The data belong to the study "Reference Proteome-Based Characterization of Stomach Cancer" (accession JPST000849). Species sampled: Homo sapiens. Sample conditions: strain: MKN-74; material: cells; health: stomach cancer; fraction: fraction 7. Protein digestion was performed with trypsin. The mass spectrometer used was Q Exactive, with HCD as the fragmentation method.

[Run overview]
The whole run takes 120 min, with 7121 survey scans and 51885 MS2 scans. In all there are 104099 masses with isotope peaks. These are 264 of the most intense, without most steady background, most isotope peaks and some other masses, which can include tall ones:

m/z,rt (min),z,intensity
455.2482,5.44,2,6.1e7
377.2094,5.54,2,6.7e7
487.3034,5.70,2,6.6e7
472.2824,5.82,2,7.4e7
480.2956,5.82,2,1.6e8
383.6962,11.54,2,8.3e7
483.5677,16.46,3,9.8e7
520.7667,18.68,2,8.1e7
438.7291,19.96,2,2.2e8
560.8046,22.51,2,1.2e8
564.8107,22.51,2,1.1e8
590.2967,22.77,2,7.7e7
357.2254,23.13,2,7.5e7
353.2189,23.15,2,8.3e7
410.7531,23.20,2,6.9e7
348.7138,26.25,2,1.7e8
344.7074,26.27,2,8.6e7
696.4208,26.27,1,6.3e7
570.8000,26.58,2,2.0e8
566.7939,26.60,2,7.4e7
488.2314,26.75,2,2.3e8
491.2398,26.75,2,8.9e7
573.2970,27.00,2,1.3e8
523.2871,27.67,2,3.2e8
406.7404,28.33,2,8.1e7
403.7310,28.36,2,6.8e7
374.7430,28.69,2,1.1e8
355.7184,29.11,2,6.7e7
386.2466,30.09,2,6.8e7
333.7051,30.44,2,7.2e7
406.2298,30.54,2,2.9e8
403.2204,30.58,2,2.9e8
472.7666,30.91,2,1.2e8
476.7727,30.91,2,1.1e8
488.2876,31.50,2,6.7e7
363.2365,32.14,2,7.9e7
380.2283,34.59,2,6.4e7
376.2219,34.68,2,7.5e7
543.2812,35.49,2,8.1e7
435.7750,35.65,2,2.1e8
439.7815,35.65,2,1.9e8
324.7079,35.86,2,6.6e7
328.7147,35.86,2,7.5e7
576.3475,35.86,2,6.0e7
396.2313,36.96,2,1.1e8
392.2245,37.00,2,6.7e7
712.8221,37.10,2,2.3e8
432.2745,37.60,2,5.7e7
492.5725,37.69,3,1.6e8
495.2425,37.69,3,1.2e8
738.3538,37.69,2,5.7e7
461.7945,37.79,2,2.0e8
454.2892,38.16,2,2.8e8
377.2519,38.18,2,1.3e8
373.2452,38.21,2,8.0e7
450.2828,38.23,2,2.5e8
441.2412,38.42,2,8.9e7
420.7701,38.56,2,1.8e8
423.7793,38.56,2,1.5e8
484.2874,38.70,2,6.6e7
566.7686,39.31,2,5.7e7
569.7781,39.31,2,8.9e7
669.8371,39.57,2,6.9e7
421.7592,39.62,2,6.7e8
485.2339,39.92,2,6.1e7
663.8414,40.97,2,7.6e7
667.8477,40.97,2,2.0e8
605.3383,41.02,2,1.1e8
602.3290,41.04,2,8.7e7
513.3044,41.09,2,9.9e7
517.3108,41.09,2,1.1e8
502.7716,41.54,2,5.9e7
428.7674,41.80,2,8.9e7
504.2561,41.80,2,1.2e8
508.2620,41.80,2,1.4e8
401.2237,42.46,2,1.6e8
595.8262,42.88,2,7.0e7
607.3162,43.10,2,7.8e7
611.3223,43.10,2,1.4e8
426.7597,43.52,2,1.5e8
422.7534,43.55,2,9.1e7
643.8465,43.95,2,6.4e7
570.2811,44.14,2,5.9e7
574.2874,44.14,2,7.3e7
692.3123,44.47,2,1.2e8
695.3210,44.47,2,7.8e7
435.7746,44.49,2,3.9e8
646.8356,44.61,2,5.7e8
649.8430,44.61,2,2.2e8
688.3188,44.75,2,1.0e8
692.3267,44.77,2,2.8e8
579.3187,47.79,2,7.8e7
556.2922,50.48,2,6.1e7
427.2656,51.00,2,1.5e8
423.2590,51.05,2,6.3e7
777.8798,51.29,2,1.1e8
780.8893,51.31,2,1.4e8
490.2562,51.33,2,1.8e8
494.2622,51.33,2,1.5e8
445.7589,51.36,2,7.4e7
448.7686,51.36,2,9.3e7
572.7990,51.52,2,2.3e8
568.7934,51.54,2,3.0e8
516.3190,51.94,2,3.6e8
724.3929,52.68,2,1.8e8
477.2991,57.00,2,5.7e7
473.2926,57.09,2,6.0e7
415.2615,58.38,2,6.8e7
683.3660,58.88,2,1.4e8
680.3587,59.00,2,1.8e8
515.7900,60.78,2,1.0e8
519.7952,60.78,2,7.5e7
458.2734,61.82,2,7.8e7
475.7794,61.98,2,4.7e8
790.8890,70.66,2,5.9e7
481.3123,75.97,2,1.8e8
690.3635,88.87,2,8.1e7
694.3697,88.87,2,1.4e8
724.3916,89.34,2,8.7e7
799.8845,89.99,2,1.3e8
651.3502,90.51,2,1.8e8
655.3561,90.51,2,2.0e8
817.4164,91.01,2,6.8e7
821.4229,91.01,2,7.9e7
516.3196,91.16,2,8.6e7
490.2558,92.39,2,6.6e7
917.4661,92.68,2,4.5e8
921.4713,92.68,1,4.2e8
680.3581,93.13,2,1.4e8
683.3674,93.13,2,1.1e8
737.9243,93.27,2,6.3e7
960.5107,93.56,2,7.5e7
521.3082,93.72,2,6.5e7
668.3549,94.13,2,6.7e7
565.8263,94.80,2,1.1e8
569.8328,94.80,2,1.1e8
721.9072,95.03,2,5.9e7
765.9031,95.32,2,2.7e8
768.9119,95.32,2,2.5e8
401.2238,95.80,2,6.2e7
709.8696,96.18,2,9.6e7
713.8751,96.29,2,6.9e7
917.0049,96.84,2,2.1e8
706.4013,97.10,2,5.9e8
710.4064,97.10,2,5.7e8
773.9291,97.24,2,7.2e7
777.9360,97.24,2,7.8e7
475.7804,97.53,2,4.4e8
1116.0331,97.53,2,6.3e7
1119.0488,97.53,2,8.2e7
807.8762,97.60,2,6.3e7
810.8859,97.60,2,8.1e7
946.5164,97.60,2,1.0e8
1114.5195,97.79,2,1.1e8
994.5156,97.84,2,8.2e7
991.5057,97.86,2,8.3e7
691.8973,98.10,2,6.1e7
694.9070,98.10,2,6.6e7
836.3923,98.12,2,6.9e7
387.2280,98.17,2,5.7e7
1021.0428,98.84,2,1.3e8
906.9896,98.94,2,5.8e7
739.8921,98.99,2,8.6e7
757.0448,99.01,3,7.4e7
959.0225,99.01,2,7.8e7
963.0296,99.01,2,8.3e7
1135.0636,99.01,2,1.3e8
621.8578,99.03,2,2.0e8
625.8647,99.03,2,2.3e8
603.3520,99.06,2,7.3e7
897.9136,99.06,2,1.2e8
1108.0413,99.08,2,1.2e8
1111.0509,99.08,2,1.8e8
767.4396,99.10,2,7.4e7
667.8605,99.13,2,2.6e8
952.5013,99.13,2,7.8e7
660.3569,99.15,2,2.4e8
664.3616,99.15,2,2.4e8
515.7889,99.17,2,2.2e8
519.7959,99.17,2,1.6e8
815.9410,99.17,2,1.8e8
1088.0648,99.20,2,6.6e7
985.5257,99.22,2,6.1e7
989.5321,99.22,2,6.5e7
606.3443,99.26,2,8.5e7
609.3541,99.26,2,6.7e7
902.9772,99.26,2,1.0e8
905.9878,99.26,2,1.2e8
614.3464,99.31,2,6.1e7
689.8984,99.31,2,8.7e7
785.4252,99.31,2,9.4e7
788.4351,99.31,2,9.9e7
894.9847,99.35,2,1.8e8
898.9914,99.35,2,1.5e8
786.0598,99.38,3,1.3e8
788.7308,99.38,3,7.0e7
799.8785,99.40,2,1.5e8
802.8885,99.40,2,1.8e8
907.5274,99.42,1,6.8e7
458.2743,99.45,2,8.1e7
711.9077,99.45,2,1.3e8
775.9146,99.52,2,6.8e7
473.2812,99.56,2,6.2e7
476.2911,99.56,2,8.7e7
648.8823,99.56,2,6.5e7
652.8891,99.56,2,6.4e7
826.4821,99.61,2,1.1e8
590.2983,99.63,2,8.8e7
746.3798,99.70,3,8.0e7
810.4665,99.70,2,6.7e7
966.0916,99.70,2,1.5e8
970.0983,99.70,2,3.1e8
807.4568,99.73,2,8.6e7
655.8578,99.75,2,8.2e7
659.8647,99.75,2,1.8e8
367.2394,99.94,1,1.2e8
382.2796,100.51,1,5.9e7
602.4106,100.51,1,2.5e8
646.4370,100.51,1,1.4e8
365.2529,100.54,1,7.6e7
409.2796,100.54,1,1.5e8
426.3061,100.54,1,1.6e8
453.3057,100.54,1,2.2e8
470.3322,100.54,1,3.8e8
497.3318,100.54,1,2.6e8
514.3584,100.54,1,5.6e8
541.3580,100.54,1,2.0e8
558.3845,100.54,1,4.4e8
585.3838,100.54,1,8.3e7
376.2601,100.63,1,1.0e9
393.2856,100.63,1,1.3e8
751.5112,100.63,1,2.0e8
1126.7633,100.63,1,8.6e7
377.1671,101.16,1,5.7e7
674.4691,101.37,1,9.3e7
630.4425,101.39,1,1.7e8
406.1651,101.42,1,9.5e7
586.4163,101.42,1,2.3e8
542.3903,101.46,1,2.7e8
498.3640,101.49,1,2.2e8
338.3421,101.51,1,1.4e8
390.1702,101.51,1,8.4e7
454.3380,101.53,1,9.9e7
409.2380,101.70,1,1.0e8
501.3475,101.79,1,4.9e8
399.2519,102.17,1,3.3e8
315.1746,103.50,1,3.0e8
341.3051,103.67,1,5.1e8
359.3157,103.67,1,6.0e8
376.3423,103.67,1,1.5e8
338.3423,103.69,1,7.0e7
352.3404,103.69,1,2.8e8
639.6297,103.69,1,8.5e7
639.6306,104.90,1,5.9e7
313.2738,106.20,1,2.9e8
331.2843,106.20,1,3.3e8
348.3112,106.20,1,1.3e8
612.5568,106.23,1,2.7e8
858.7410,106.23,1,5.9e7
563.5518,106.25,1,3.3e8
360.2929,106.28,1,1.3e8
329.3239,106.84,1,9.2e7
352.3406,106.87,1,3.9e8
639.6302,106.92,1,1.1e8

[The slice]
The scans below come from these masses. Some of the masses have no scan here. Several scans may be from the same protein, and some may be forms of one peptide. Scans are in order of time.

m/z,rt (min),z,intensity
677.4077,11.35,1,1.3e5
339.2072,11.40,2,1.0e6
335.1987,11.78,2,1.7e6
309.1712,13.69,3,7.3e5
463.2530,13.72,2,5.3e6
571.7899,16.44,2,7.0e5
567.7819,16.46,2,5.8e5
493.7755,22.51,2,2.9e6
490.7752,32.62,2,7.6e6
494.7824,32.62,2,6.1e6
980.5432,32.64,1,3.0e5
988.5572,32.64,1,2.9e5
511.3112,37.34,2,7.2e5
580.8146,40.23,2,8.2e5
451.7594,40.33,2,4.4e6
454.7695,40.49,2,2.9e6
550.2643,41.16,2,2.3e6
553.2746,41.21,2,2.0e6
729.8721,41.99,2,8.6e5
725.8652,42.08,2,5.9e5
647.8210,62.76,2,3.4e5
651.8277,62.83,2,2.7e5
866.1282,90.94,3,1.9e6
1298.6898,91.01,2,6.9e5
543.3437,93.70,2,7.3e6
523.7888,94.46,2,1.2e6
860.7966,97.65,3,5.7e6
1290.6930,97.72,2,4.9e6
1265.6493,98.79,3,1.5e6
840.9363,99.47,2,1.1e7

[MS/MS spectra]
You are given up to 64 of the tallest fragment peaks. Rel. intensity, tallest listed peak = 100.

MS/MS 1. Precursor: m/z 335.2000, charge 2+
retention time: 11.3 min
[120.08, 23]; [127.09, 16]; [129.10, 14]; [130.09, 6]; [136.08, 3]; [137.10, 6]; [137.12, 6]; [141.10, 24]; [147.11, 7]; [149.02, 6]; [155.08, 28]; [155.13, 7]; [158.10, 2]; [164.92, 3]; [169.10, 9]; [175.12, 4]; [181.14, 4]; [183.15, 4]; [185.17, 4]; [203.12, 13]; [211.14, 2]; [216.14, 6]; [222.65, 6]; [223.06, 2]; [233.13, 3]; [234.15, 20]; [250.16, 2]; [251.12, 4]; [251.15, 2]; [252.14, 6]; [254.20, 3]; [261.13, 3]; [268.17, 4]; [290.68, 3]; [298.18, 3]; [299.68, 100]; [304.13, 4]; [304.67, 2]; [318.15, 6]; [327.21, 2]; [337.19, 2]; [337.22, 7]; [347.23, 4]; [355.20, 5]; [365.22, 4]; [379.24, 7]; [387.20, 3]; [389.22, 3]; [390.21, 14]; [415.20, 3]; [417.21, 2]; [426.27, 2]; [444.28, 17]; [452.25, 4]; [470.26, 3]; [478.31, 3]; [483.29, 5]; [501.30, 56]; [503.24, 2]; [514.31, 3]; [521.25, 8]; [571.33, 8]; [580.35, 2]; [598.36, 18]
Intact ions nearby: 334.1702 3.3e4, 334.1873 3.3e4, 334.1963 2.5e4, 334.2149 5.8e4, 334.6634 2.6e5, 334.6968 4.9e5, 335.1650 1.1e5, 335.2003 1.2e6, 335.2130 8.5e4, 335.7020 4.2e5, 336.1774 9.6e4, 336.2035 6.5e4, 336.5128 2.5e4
Match: APGPLSK
Probability correct: 0.99
Peaks accounted for:
internal PG-CO	127.09
y1-H2O	129.10
y1-NH3	130.09
a2	141.10
y1	147.11
internal PG	155.08
b2	169.10
internal PL-CO	183.15
internal PL	211.14
y2-H2O	216.14
y4++	222.65
y2	234.15
y5++	251.15
internal PGP	252.14
internal GPL	268.17
y6-H2O++	290.68
internal PLS	298.18
y6++	299.68
y3	347.23
internal GPLS	355.20
internal PGPL	365.22
y4-H2O	426.27
y4	444.28
internal PGPLS	452.25
y5-H2O	483.29
y5	501.30
y6-H2O	580.35
y6	598.36

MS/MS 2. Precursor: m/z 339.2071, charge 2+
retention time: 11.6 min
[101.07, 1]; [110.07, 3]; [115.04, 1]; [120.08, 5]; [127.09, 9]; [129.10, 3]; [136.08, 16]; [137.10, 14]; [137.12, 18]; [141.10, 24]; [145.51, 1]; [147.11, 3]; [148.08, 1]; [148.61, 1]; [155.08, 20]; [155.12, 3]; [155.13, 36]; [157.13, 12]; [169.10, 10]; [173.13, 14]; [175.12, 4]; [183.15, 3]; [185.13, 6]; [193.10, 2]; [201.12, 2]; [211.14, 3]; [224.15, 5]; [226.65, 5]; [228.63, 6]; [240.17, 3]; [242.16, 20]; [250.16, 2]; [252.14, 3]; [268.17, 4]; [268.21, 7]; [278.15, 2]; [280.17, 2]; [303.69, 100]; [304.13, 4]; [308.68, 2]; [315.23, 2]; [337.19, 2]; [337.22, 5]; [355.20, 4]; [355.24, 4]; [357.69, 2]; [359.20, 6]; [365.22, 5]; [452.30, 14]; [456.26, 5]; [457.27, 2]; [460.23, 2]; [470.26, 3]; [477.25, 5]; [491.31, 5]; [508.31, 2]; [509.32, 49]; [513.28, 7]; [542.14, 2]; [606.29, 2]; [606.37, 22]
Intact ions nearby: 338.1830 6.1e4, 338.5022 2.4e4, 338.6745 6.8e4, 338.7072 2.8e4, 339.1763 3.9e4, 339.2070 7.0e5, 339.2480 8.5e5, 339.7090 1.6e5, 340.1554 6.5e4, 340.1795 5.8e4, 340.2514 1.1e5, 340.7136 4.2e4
Relative to scan 1, the neutral mass is about 8.01 Da heavier. Recurring here: that scan's b2. Moved by the same mass, divided by the ion's charge: scan 1's y1 to 155.13, y2 to 242.16, y3 to 355.24, y4 to 452.30, y4++ to 226.65.
Match: APGPLSK(+8)
Probability correct: 0.99
Peaks accounted for:
internal PG-CO	127.09
y1-H2O	137.12
a2	141.10
internal PG	155.08
y1	155.13
b2	169.10
internal LS-CO	173.13
internal PL-CO	183.15
internal LS	201.12
internal PL	211.14
y2-H2O	224.15
y4++	226.65
y2	242.16
internal PGP	252.14
internal GPL	268.17
y6++	303.69
internal GPLS	355.20
y3	355.24
internal PGPL	365.22
y4	452.30
y5-H2O	491.31
y5	509.32
y6	606.37

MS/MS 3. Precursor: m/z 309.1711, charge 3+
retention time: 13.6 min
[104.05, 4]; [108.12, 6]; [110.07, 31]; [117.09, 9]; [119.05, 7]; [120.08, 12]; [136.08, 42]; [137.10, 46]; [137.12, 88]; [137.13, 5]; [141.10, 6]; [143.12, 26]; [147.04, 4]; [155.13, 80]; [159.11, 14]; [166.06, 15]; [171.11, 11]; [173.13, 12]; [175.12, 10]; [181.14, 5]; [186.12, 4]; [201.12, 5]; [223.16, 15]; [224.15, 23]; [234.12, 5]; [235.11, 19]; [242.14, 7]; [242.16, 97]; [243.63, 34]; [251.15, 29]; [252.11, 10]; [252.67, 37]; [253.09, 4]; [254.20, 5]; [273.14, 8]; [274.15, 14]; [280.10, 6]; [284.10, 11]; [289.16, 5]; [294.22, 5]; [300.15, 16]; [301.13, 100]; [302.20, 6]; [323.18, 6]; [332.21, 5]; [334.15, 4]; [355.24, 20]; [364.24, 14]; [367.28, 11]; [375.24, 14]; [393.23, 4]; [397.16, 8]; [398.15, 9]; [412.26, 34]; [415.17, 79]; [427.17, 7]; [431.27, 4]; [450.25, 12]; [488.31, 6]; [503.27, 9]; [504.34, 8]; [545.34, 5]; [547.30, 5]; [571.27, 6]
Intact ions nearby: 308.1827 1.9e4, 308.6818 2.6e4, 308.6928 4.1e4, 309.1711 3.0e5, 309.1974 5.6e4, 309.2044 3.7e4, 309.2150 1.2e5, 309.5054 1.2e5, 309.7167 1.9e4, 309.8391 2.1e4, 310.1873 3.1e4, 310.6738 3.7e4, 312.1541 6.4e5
Match: YHNVGLSK(+8)
Probability correct: 0.99
Peaks accounted for:
imm(H)	110.07
imm(Y)	136.08
y1-H2O	137.12
internal GL-CO	143.12
y1	155.13
internal GL	171.11
internal LS-CO	173.13
internal LS	201.12
y2-H2O	224.15
y2	242.16
internal HN	252.11
a2	273.14
b2	301.13
y3	355.24
b3-H2O	397.16
b3-NH3	398.15
y4	412.26
b3	415.17
b5	571.27

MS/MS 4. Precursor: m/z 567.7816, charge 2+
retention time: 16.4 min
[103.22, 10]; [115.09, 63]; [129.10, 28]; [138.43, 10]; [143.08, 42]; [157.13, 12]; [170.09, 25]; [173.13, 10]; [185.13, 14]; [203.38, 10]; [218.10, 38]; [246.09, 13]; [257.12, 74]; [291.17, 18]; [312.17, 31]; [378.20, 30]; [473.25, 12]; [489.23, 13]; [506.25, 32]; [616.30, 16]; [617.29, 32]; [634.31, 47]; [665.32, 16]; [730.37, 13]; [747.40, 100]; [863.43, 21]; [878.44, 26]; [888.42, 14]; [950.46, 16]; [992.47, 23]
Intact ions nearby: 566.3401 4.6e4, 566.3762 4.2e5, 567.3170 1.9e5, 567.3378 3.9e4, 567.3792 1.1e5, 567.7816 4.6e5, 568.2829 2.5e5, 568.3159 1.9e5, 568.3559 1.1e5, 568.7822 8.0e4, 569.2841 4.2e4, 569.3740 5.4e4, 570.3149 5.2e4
Match: AANMLQQSGSK
Probability correct: 0.99
Peaks accounted for:
a2	115.09
y1-H2O	129.10
b2	143.08
internal NM-CO	218.10
internal NM	246.09
b3	257.12
y3	291.17
y4	378.20
y5-NH3	489.23
y5	506.25
y6-H2O	616.30
y6-NH3	617.29
y6	634.31
y7-NH3	730.37
y7	747.40
y8	878.44
y9	992.47

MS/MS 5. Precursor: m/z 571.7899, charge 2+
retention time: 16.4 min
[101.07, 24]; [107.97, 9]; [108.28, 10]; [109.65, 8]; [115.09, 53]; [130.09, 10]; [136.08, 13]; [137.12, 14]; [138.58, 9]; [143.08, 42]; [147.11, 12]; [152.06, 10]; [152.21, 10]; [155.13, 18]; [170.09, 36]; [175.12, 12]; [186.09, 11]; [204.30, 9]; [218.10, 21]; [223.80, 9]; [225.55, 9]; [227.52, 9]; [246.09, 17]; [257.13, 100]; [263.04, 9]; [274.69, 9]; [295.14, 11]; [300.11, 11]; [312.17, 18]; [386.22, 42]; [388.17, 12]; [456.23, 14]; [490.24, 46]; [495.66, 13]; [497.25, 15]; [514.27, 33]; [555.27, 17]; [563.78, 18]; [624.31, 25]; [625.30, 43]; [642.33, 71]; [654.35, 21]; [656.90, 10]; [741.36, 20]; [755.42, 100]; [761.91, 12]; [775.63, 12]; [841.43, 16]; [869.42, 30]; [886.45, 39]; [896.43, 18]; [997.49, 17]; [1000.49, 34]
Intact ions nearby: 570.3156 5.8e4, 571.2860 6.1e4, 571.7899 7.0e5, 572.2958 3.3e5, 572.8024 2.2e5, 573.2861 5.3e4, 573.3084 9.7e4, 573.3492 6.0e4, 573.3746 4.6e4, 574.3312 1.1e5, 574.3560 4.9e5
Relative to scan 4, the neutral mass is about 8.02 Da heavier. Recurring here: scan 4's b2 and b3. Moved by the same mass: that scan's y4 to 386.22, y5 to 514.27, y6 to 642.33, y7 to 755.42, y8 to 886.45.
Match: AANMLQQSGSK(+8)
Probability correct: 0.99
Peaks accounted for:
imm(Q)	101.07
a2	115.09
y1-H2O	137.12
b2	143.08
y1	155.13
internal AN	186.09
internal NM-CO	218.10
internal NM	246.09
b3	257.13
y4	386.22
b4	388.17
y5-NH3	497.25
y5	514.27
y6-H2O	624.31
y6-NH3	625.30
y6	642.33
y7	755.42
y8-NH3	869.42
y8	886.45
y9	1000.49

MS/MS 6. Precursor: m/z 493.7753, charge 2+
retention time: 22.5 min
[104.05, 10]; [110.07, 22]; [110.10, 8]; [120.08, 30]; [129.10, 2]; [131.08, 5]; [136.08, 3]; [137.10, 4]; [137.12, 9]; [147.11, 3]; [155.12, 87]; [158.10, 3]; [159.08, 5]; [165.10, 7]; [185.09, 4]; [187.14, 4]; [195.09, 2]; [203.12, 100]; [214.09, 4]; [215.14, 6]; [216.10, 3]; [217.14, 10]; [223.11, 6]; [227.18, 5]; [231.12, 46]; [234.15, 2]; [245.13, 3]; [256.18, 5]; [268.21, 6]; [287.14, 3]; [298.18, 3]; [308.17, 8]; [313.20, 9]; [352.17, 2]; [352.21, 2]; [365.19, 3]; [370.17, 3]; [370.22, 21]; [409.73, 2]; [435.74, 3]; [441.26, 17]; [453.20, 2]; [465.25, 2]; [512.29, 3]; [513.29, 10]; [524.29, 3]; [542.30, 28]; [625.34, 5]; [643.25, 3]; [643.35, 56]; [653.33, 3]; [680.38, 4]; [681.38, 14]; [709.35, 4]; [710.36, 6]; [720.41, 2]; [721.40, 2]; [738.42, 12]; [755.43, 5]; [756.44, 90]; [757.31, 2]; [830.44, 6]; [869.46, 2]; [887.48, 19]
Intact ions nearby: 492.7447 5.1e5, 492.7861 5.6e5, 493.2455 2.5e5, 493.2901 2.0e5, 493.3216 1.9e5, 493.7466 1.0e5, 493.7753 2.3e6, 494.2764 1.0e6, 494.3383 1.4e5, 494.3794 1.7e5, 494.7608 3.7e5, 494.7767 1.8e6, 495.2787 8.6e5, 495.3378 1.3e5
Match: VMLTTAGGTK(+8)
Probability correct: 0.99
Peaks accounted for:
imm(M)	104.05
internal GT-CO	131.08
y1-H2O	137.12
internal GT	159.08
internal LT-CO	187.14
a2	203.12
internal LT	215.14
internal GGT	216.10
internal ML-CO	217.14
b2	231.12
internal ML	245.13
y2	256.18
internal TAGG	287.14
y3	313.20
y4-H2O	352.21
y4	370.22
y5	441.26
y6-H2O	524.29
y6	542.30
y7-H2O	625.34
y7	643.35
y8-H2O	738.42
y8	756.44
y9	887.48

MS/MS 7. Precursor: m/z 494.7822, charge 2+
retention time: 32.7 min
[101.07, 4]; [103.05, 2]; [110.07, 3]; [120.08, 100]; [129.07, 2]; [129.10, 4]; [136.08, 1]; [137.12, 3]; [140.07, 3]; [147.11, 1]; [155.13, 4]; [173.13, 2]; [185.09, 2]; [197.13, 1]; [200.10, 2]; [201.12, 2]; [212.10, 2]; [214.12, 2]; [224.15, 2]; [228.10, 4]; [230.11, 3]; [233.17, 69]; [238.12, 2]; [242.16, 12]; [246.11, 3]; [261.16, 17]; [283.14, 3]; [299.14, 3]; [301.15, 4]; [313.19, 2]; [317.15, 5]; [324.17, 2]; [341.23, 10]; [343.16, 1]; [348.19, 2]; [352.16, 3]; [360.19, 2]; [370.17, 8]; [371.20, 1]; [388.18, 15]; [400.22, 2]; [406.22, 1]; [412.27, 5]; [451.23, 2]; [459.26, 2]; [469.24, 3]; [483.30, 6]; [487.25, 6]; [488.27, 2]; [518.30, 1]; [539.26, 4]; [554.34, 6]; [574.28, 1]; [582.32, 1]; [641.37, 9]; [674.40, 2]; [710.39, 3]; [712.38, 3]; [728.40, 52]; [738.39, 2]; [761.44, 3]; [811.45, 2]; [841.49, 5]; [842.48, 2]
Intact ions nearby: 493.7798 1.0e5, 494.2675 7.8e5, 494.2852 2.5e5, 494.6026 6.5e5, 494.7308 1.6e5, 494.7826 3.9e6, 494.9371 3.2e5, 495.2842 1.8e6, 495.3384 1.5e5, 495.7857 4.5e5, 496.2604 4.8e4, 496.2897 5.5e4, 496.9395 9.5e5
Match: FLSSAAAVSK(+8)
Probability correct: 0.99
Peaks accounted for:
imm(F)	120.08
y1-H2O	137.12
y1	155.13
internal LS-CO	173.13
internal LS	201.12
internal SAA-H2O	212.10
internal AAA	214.12
y2-H2O	224.15
internal SSA-H2O	228.10
internal SAA	230.11
a2	233.17
y2	242.16
internal SSA	246.11
b2	261.16
internal SAAA	301.15
internal AAAV	313.19
internal SSAA	317.15
y3	341.23
b3	348.19
y4	412.27
y5	483.30
y6	554.34
y7	641.37
y8-H2O	710.39
y8	728.40
y9	841.49

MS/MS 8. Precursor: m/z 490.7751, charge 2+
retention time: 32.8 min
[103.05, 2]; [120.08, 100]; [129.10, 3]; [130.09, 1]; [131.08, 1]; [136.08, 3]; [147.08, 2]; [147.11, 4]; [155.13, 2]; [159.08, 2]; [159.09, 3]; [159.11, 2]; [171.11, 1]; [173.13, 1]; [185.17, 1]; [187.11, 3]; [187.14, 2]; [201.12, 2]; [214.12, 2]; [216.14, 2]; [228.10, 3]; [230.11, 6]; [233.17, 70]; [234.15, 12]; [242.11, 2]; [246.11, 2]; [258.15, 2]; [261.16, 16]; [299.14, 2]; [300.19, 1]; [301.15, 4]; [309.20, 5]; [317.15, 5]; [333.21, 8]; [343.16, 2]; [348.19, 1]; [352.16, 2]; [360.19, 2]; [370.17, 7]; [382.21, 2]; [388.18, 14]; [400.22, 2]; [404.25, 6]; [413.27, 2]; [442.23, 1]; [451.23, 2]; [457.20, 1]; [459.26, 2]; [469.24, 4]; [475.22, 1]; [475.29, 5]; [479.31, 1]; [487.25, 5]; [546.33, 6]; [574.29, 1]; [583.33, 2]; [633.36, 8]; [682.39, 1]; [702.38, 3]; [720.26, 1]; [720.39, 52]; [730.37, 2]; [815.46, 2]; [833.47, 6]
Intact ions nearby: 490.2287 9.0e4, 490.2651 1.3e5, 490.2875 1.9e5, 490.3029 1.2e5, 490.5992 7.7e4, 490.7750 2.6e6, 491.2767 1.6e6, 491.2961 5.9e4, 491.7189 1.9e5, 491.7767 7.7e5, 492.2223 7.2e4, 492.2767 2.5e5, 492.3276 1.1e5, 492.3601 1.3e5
Against scan 7, this peptide measures about 8.01 Da lighter. The peaks in common include that scan's b2 and b3. Moved by the same mass: that scan's y1 to 147.11, y2 to 234.15, y3 to 333.21, y4 to 404.25, y5 to 475.29.
Match: FLSSAAAVSK
Probability correct: 0.99
Peaks accounted for:
imm(F)	120.08
y1-H2O	129.10
y1-NH3	130.09
internal SA-CO	131.08
y1	147.11
internal SA	159.08
internal VS-CO	159.11
internal AV	171.11
internal LS-CO	173.13
internal VS	187.11
internal LS	201.12
internal AAA	214.12
y2-H2O	216.14
internal SSA-H2O	228.10
internal SAA	230.11
a2	233.17
y2	234.15
internal SSA	246.11
internal AVS	258.15
b2	261.16
internal SAAA	301.15
internal SSAA	317.15
y3	333.21
b3	348.19
y4	404.25
y5	475.29
y6	546.33
y7	633.36
y8-H2O	702.38
y8	720.39
y9-H2O	815.46
y9	833.47

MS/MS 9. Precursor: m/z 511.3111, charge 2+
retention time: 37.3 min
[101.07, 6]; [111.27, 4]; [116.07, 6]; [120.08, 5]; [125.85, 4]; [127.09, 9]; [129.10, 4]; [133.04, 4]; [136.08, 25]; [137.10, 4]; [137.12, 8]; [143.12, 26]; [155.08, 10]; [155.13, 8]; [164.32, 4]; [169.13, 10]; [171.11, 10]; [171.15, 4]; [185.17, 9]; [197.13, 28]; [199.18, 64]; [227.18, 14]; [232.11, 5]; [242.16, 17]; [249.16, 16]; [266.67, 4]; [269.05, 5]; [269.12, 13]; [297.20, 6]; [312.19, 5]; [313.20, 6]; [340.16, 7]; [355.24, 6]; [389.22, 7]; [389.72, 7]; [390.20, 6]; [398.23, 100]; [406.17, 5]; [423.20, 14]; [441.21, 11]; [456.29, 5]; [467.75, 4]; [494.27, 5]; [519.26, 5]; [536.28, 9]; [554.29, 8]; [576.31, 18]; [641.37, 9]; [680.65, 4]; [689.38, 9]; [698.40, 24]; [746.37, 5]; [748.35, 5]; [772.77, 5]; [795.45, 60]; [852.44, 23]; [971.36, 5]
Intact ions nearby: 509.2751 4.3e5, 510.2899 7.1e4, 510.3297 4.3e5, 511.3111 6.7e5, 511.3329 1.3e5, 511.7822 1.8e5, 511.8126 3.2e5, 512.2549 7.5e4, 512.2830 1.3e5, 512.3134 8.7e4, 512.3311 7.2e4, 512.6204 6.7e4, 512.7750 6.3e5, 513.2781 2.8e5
Match: LLPGNATISK(+8)
Probability correct: 0.99
Peaks accounted for:
internal PG-CO	127.09
y1-H2O	137.12
internal PG	155.08
y1	155.13
a2	199.18
b2	227.18
y2	242.16
internal PGN	269.12
internal PGNA	340.16
y3	355.24
y8-H2O++	389.22
y8-NH3++	389.72
y8++	398.23
internal PGNAT	441.21
y4	456.29
internal PGNATI	554.29
y6	641.37
y7	698.40
y8	795.45

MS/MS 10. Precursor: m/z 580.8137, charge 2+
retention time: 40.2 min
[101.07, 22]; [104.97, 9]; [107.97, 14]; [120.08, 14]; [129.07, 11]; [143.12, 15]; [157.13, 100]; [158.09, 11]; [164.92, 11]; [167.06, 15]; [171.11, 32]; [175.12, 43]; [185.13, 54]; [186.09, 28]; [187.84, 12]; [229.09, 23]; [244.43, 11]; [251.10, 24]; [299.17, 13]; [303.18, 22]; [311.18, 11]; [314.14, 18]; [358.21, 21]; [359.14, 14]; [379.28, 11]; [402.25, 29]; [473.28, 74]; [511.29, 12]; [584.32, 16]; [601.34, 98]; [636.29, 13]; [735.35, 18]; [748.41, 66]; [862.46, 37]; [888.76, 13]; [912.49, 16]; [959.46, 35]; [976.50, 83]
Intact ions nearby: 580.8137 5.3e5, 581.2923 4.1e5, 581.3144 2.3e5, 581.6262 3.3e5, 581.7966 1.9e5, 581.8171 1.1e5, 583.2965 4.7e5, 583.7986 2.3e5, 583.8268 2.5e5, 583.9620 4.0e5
Match: ALNNFQAVQR
Probability correct: 0.99
Peaks accounted for:
imm(Q)	101.07
imm(F)	120.08
internal AV-CO	143.12
a2	157.13
y1-NH3	158.09
internal AV	171.11
y1	175.12
b2	185.13
internal NN	229.09
b3	299.17
y2	303.18
y3	402.25
y4	473.28
y5	601.34
y6	748.41
y7	862.46
y8	976.50

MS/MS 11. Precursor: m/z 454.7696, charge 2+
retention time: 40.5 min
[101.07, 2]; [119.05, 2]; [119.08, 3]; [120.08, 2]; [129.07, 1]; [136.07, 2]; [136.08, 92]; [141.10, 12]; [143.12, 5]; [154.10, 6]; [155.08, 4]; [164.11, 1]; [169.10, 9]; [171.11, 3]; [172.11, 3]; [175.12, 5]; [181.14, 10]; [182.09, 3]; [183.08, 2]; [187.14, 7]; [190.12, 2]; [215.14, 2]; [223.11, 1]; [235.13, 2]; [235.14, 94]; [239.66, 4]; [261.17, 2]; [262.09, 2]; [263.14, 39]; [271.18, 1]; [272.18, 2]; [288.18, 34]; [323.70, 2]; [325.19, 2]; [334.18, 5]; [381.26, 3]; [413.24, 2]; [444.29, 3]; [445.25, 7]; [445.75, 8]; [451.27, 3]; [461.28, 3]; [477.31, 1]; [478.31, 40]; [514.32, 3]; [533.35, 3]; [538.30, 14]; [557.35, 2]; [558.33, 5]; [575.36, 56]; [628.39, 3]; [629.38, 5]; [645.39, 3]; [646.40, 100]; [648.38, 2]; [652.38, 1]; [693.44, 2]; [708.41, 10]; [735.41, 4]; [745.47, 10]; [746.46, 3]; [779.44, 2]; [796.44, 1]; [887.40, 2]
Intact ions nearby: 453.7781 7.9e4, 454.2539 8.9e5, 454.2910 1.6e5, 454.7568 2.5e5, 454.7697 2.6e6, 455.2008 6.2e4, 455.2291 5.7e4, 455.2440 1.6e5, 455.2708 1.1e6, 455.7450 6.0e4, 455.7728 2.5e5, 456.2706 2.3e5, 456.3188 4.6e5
Match: YVAPPSLR(+6)
Probability correct: 0.99
Peaks accounted for:
imm(Y)	136.08
internal AP-CO	141.10
internal VA-CO	143.12
y1-NH3	164.11
internal AP	169.10
internal VA	171.11
y1	181.14
a2	235.14
y4++	239.66
b2	263.14
y5++	288.18
y6++	323.70
b3	334.18
y3	381.26
y4-NH3	461.28
y4	478.31
y5-H2O	557.35
y5-NH3	558.33
y5	575.36
y6-H2O	628.39
y6-NH3	629.38
y6	646.40
y7	745.47

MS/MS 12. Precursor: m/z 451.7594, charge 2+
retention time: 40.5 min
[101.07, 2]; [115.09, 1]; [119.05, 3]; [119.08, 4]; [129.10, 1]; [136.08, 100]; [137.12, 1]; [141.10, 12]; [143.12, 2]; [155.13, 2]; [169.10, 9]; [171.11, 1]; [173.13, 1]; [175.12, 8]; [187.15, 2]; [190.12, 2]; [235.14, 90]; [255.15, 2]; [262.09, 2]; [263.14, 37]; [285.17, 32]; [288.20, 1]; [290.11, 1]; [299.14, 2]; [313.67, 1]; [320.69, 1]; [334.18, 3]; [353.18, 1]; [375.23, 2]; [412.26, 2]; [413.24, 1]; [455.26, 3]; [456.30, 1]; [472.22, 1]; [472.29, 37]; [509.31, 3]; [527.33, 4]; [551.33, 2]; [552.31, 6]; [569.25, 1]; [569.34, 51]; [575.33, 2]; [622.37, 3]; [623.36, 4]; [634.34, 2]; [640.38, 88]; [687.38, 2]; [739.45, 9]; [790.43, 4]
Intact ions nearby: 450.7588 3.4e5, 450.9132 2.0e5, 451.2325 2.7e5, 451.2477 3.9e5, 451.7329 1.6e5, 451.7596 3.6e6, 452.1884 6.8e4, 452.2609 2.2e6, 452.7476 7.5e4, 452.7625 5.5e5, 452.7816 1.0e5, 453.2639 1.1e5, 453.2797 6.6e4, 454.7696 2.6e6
Relative to scan 11, the neutral mass is about 6.02 Da lighter. Shared peaks include that scan's b2 and b3. Moved by the same mass, divided by the ion's charge: scan 11's y1 to 175.12, y3 to 375.23, y4 to 472.29, y5 to 569.34, y5++ to 285.17.
Match: YVAPPSLR
Probability correct: 0.99
Peaks accounted for:
imm(Y)	136.08
internal AP-CO	141.10
internal VA-CO	143.12
internal AP	169.10
internal VA	171.11
y1	175.12
a2	235.14
b2	263.14
y5++	285.17
y2	288.20
y6++	320.69
b3	334.18
internal APPS	353.18
y3	375.23
y4-NH3	455.26
y4	472.29
y5-H2O	551.33
y5-NH3	552.31
y5	569.34
y6-H2O	622.37
y6-NH3	623.36
y6	640.38
y7	739.45

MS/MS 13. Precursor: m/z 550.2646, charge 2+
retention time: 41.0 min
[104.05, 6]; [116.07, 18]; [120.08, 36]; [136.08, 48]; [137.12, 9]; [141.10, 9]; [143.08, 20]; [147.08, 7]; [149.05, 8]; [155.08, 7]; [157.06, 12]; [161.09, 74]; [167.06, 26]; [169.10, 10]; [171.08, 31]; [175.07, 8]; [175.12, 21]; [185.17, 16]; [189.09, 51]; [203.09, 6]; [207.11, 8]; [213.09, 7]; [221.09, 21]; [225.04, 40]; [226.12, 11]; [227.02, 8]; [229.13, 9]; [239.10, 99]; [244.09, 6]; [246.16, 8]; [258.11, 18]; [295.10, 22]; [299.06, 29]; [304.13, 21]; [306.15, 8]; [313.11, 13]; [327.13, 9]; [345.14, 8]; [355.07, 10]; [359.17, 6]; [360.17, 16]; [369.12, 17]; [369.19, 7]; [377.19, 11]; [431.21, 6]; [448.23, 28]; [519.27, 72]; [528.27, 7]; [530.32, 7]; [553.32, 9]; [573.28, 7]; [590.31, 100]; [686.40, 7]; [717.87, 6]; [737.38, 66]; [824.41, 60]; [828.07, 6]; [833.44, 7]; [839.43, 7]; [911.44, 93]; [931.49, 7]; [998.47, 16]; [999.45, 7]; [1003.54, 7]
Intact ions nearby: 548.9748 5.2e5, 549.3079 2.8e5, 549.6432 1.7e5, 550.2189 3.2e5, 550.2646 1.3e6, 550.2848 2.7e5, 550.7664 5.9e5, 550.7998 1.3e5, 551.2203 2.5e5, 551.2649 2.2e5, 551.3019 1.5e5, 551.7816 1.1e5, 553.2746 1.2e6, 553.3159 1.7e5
Match: TSSSFAAAMAR
Probability correct: 0.99
Peaks accounted for:
imm(M)	104.05
imm(F)	120.08
internal AA	143.08
internal SS-CO	147.08
internal SS-H2O	157.06
a2	161.09
b2-H2O	171.08
internal SS	175.07
y1	175.12
b2	189.09
internal AM	203.09
y2-NH3	229.13
y2	246.16
b3-H2O	258.11
internal SFA	306.15
b4-H2O	345.14
y3-NH3	360.17
y7++	369.19
y3	377.19
y4-NH3	431.21
y4	448.23
y5	519.27
y6-NH3	573.28
y6	590.31
y7	737.38
y8	824.41
y9	911.44
y10	998.47

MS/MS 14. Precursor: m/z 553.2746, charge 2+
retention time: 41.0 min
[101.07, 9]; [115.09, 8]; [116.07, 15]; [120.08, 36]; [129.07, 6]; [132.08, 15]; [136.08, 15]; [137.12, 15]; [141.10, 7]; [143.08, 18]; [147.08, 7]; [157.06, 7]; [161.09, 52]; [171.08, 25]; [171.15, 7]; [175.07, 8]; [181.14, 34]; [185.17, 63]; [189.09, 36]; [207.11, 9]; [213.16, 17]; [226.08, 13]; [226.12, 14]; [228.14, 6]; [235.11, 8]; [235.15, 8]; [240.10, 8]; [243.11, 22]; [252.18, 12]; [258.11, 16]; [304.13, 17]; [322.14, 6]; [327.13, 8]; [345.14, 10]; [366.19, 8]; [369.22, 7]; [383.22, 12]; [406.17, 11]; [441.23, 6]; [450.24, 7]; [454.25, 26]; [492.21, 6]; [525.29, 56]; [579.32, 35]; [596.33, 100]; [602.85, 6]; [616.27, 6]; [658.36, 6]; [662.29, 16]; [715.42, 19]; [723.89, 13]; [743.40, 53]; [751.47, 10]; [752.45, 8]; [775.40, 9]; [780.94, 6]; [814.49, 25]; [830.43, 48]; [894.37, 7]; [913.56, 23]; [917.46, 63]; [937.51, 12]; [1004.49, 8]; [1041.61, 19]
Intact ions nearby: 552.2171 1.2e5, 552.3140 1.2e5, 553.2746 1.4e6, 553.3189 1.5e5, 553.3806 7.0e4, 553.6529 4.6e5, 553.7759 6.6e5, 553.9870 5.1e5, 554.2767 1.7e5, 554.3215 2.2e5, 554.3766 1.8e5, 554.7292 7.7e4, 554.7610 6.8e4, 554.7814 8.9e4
Relative to scan 13, the neutral mass is about 6.02 Da heavier. Recurring here: scan 13's b2. Moved by the same mass: scan 13's y1 to 181.14, y2 to 252.18, y3 to 383.22, y4 to 454.25, y5 to 525.29.
Match: TSSSFAAAMAR(+6)
Probability correct: 0.99
Peaks accounted for:
internal AA-CO	115.09
imm(F)	120.08
internal AA	143.08
internal SS-CO	147.08
internal SS-H2O	157.06
a2	161.09
b2-H2O	171.08
internal SS	175.07
y1	181.14
b2	189.09
internal SF-CO	207.11
internal SF	235.11
y2-NH3	235.15
y2	252.18
b3-H2O	258.11
internal SSF-H2O	304.13
internal SSF	322.14
b4-H2O	345.14
y3-NH3	366.19
y3	383.22
y4	454.25
b5-H2O	492.21
y5	525.29
y6	596.33
y7	743.40
y8	830.43
y9	917.46
y10	1004.49

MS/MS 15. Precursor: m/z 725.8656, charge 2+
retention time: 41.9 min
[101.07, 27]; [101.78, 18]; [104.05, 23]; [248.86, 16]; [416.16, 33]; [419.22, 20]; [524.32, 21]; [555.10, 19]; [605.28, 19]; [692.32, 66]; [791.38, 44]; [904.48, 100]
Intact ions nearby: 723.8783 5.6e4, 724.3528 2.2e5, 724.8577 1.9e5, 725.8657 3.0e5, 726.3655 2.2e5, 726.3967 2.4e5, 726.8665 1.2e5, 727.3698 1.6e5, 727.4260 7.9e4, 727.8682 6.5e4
Match: MSQSIIVSGESGAGK
Probability correct: 0.90
Peaks accounted for:
imm(Q)	101.07
imm(M)	104.05
b4-H2O	416.16
y5	419.22
y7	605.28
y8	692.32
y9	791.38
y10	904.48

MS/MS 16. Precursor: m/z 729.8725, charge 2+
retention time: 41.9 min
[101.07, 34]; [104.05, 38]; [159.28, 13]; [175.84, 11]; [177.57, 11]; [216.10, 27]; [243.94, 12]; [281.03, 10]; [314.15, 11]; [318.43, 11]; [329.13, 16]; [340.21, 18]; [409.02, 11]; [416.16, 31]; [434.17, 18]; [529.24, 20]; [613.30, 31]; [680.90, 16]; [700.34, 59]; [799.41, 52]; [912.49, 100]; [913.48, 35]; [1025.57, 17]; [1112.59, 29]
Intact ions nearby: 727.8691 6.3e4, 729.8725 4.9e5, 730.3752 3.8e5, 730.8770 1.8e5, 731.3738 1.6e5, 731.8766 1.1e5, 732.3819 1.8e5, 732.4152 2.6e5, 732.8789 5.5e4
Compared with scan 15, this peptide measures about 8.01 Da heavier. Shifted by that mass: that scan's y7 to 613.30, y8 to 700.34, y9 to 799.41, y10 to 912.49.
Match: MSQSIIVSGESGAGK(+8)
Probability correct: 0.99
Peaks accounted for:
imm(Q)	101.07
imm(M)	104.05
internal SQ	216.10
b3-H2O	329.13
y4	340.21
b4-H2O	416.16
b4	434.17
b5-H2O	529.24
y7	613.30
y8	700.34
y9	799.41
y10	912.49
y11	1025.57
y12	1112.59

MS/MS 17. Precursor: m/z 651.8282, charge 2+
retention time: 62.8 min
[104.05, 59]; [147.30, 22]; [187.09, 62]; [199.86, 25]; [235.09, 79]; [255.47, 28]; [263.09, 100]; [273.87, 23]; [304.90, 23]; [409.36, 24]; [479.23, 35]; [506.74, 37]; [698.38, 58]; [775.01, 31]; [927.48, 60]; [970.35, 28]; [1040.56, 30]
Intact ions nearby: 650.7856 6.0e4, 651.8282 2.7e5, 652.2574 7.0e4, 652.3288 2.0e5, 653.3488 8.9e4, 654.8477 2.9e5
Match: MMITQGNMQLK(+8)
Probability correct: 0.80
Peaks accounted for:
imm(M)	104.05
a2	235.09
b2	263.09
y6	698.38
y8	927.48
y9	1040.56

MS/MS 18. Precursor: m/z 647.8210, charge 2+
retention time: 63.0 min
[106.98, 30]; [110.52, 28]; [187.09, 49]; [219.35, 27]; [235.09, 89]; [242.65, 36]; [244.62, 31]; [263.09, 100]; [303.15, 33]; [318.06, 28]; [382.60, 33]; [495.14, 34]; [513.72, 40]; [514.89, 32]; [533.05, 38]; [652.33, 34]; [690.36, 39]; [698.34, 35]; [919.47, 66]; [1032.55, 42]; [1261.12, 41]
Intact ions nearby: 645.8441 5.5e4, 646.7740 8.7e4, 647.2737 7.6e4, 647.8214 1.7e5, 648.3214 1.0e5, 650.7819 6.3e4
Match: MMITQGNMQLK
Probability correct: 0.90
Peaks accounted for:
a2	235.09
b2	263.09
y6	690.36
y8	919.47
y9	1032.55

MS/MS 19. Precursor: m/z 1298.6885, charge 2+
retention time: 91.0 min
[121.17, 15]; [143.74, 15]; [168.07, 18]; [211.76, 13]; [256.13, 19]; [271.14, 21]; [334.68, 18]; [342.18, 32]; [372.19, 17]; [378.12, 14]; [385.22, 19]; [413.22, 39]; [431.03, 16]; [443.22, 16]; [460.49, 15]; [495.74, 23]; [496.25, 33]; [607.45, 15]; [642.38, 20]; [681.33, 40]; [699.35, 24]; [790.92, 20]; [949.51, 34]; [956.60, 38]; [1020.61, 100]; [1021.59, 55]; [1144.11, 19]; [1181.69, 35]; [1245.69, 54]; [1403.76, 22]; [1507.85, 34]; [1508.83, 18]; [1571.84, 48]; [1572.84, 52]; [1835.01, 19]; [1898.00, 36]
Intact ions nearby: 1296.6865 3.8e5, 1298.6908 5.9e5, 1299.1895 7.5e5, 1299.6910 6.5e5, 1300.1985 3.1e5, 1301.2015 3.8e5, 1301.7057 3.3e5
Match: GAAAAATGQPGTAPAGTPGAPPLAGM(ox)AIVK(+8)
Probability correct: 0.90
Peaks accounted for:
internal PGT	256.13
b4	271.14
b5	342.18
a6	385.22
b6	413.22
b7-H2O	496.25
y6	642.38
b9-H2O	681.33
b9	699.35
y21++	949.51
y10-CH4SO	956.60
y10	1020.61
y13	1245.69
y15	1403.76
y17	1571.84
y17 isotope	1572.84
y21	1898.00

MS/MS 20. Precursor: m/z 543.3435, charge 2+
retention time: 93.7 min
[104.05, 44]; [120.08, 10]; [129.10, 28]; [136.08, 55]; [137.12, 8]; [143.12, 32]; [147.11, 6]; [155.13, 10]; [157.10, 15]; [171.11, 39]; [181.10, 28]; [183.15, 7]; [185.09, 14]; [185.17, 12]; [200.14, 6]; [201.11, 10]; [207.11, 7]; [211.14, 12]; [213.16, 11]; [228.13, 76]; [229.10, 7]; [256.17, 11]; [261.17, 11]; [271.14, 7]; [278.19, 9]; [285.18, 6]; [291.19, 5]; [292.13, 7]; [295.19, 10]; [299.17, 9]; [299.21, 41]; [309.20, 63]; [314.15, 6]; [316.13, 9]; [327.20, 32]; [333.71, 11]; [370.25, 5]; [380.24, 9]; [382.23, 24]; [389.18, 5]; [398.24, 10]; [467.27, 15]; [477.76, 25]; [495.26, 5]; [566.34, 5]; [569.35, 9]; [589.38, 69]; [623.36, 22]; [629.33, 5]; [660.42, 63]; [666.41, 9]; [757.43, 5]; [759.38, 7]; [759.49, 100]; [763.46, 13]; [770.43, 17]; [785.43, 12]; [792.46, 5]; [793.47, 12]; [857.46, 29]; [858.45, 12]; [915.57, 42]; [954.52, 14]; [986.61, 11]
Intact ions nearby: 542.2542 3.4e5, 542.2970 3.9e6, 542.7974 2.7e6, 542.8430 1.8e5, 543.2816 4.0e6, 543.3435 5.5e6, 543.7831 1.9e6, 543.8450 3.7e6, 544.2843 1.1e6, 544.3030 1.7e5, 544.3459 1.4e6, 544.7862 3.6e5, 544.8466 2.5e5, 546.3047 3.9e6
Match: VAGVVAPTLPR(+6)
Probability correct: 0.99
Peaks accounted for:
internal GV-CO	129.10
a2	143.12
internal GV	157.10
b2	171.11
internal LP-CO	183.15
a3	200.14
internal LP	211.14
b3	228.13
internal GVV	256.17
y2-NH3	261.17
y2	278.19
y5++	295.19
a4	299.21
b4	327.20
y5	589.38
y6	660.42
y7	759.49
y9	915.57
y10	986.61

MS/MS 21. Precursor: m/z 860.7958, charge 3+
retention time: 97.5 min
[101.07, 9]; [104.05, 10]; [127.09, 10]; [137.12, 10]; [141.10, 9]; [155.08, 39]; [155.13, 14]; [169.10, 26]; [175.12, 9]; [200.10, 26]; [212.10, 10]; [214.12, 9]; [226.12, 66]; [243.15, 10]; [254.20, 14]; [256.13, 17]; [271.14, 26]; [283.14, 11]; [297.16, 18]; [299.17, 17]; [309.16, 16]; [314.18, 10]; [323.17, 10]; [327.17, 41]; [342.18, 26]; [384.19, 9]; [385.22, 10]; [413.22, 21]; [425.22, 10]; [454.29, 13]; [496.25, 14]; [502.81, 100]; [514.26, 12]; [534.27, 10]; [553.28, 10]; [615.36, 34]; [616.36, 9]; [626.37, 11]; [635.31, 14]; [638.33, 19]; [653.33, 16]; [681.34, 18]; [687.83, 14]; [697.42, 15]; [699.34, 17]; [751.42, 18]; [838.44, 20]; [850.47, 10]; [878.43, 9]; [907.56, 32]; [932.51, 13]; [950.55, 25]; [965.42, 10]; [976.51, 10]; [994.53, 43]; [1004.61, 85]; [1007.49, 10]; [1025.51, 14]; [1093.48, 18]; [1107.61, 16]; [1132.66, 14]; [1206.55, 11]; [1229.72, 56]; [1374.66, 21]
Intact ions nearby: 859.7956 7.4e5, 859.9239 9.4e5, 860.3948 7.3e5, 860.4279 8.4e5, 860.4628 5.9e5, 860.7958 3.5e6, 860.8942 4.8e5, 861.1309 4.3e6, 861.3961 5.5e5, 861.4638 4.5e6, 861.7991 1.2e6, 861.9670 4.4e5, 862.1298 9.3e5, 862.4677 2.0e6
Relative to scan 19, the neutral mass is about 16.00 Da lighter. Shared peaks include that scan's b4, b5 and b6. Shifted by that mass: scan 19's y6 to 626.37, y10 to 1004.61, y13 to 1229.72.
Match: GAAAAATGQPGTAPAGTPGAPPLAGMAIVK(+8)
Probability correct: 0.99
Peaks accounted for:
a2	101.07
imm(M)	104.05
internal PG-CO	127.09
y1-H2O	137.12
internal AP-CO	141.10
internal PG	155.08
y1	155.13
internal AP	169.10
b3	200.10
internal AAA	214.12
internal QP	226.12
a4	243.15
y2	254.20
internal PGT	256.13
b4	271.14
internal GQP	283.14
internal APAG	297.16
a5	314.18
internal PGAP	323.17
internal PGTA	327.17
b5	342.18
internal TGQP	384.19
a6	385.22
b6	413.22
y9++	454.29
b7-H2O	496.25
y10++	502.81
b7	514.26
b8-H2O	553.28
y13++	615.36
y6	626.37
b9-H2O	681.34
y7	697.42
y9	907.56
y21-H2O++	932.51
y10	1004.61
b13-H2O	1007.49
b13	1025.51
y12	1132.66
y13	1229.72

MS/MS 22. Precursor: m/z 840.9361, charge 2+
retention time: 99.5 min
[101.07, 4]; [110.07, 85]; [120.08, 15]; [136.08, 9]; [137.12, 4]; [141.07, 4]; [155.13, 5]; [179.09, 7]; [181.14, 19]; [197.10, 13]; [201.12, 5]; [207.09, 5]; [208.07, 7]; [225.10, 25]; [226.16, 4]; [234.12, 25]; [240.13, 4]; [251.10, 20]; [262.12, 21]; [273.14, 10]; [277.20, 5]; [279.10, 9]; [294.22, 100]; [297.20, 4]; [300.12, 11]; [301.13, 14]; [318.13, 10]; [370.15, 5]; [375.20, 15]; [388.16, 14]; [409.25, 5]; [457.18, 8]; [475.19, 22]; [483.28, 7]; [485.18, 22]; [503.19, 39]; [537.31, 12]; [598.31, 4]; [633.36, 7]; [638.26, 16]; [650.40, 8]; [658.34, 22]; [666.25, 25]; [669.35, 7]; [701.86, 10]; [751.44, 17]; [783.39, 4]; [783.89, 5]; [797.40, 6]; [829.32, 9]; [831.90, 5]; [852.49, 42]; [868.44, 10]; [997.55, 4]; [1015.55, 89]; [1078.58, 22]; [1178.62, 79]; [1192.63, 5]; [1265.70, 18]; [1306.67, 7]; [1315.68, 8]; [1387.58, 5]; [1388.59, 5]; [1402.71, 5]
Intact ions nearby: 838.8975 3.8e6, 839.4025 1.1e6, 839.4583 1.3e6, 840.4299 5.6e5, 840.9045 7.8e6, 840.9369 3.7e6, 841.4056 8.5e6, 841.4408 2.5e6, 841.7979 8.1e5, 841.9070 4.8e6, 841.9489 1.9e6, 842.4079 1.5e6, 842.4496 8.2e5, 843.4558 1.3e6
Match: NFINNPLAQADWAAK(+8)
Probability correct: 0.99
Peaks accounted for:
imm(Q)	101.07
imm(F)	120.08
y1-H2O	137.12
y1	155.13
y2	226.16
a2	234.12
b2	262.12
y3	297.20
b3	375.20
y4	483.28
y5	598.31
y6	669.35
y7	797.40
y8	868.44
y10	1078.58
y11	1192.63
y12	1306.67

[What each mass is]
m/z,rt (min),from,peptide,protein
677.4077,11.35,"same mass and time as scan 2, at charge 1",APGPLSK(+8),TRIM28
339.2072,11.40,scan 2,APGPLSK(+8),TRIM28
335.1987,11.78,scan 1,APGPLSK,TRIM28
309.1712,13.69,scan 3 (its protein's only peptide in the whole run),YHNVGLSK(+8),HNRNPD (rests on one peptide)
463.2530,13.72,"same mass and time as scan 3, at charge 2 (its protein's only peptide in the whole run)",YHNVGLSK(+8),HNRNPD (rests on one peptide)
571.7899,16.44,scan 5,AANMLQQSGSK(+8),RECQL
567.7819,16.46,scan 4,AANMLQQSGSK,RECQL
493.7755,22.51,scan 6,VMLTTAGGTK(+8),MYO6
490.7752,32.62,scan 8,FLSSAAAVSK,CAD
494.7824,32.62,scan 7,FLSSAAAVSK(+8),CAD
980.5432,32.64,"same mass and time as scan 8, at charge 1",FLSSAAAVSK,CAD
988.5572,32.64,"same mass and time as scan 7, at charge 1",FLSSAAAVSK(+8),CAD
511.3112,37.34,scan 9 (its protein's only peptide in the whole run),LLPGNATISK(+8),PARP14 (rests on one peptide)
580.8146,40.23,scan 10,ALNNFQAVQR,STX12
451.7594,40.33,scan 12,YVAPPSLR,CAD
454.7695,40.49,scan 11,YVAPPSLR(+6),CAD
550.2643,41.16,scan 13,TSSSFAAAMAR,CAD
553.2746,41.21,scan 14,TSSSFAAAMAR(+6),CAD
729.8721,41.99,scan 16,MSQSIIVSGESGAGK(+8),MYO6
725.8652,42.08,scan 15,MSQSIIVSGESGAGK,MYO6
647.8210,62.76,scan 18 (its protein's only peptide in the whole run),MMITQGNMQLK,LYRM2 (rests on one peptide)
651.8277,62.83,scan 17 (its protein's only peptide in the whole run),MMITQGNMQLK(+8) (uncertain),"LYRM2, if the peptide is right (rests on one peptide)"
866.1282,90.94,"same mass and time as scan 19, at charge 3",GAAAAATGQPGTAPAGTPGAPPLAGM(ox)AIVK(+8),TRIM28
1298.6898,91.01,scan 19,GAAAAATGQPGTAPAGTPGAPPLAGM(ox)AIVK(+8),TRIM28
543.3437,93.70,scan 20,VAGVVAPTLPR(+6),RECQL
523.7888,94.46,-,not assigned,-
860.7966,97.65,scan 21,GAAAAATGQPGTAPAGTPGAPPLAGMAIVK(+8),TRIM28
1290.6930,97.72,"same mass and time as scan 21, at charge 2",GAAAAATGQPGTAPAGTPGAPPLAGMAIVK(+8),TRIM28
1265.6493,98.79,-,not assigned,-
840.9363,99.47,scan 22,NFINNPLAQADWAAK(+8),MYH9

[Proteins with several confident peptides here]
- Scans 1, 2, 19 and 21: 2 peptides of Transcription intermediary factor 1-beta (TRIM28, Q13263). These scans cover residues 428-434 and 525-554 of its 835 residues.
- Scans 4, 5 and 20: 2 peptides of ATP-dependent DNA helicase Q1 (RECQL, P46063). These scans cover residues 529-539 and 627-637 of its 649 residues.
- Scans 6, 15 and 16: 2 peptides of Unconventional myosin-VI (MYO6, Q9UM54). These scans cover residues 143-157 and 394-403 of its 1294 residues.
- Scans 7, 8, 11, 12, 13 and 14: 3 peptides of Multifunctional protein CAD (CAD, P27708). These scans cover residues 1110-1119, 1976-1986 and 2103-2110 of its 2225 residues.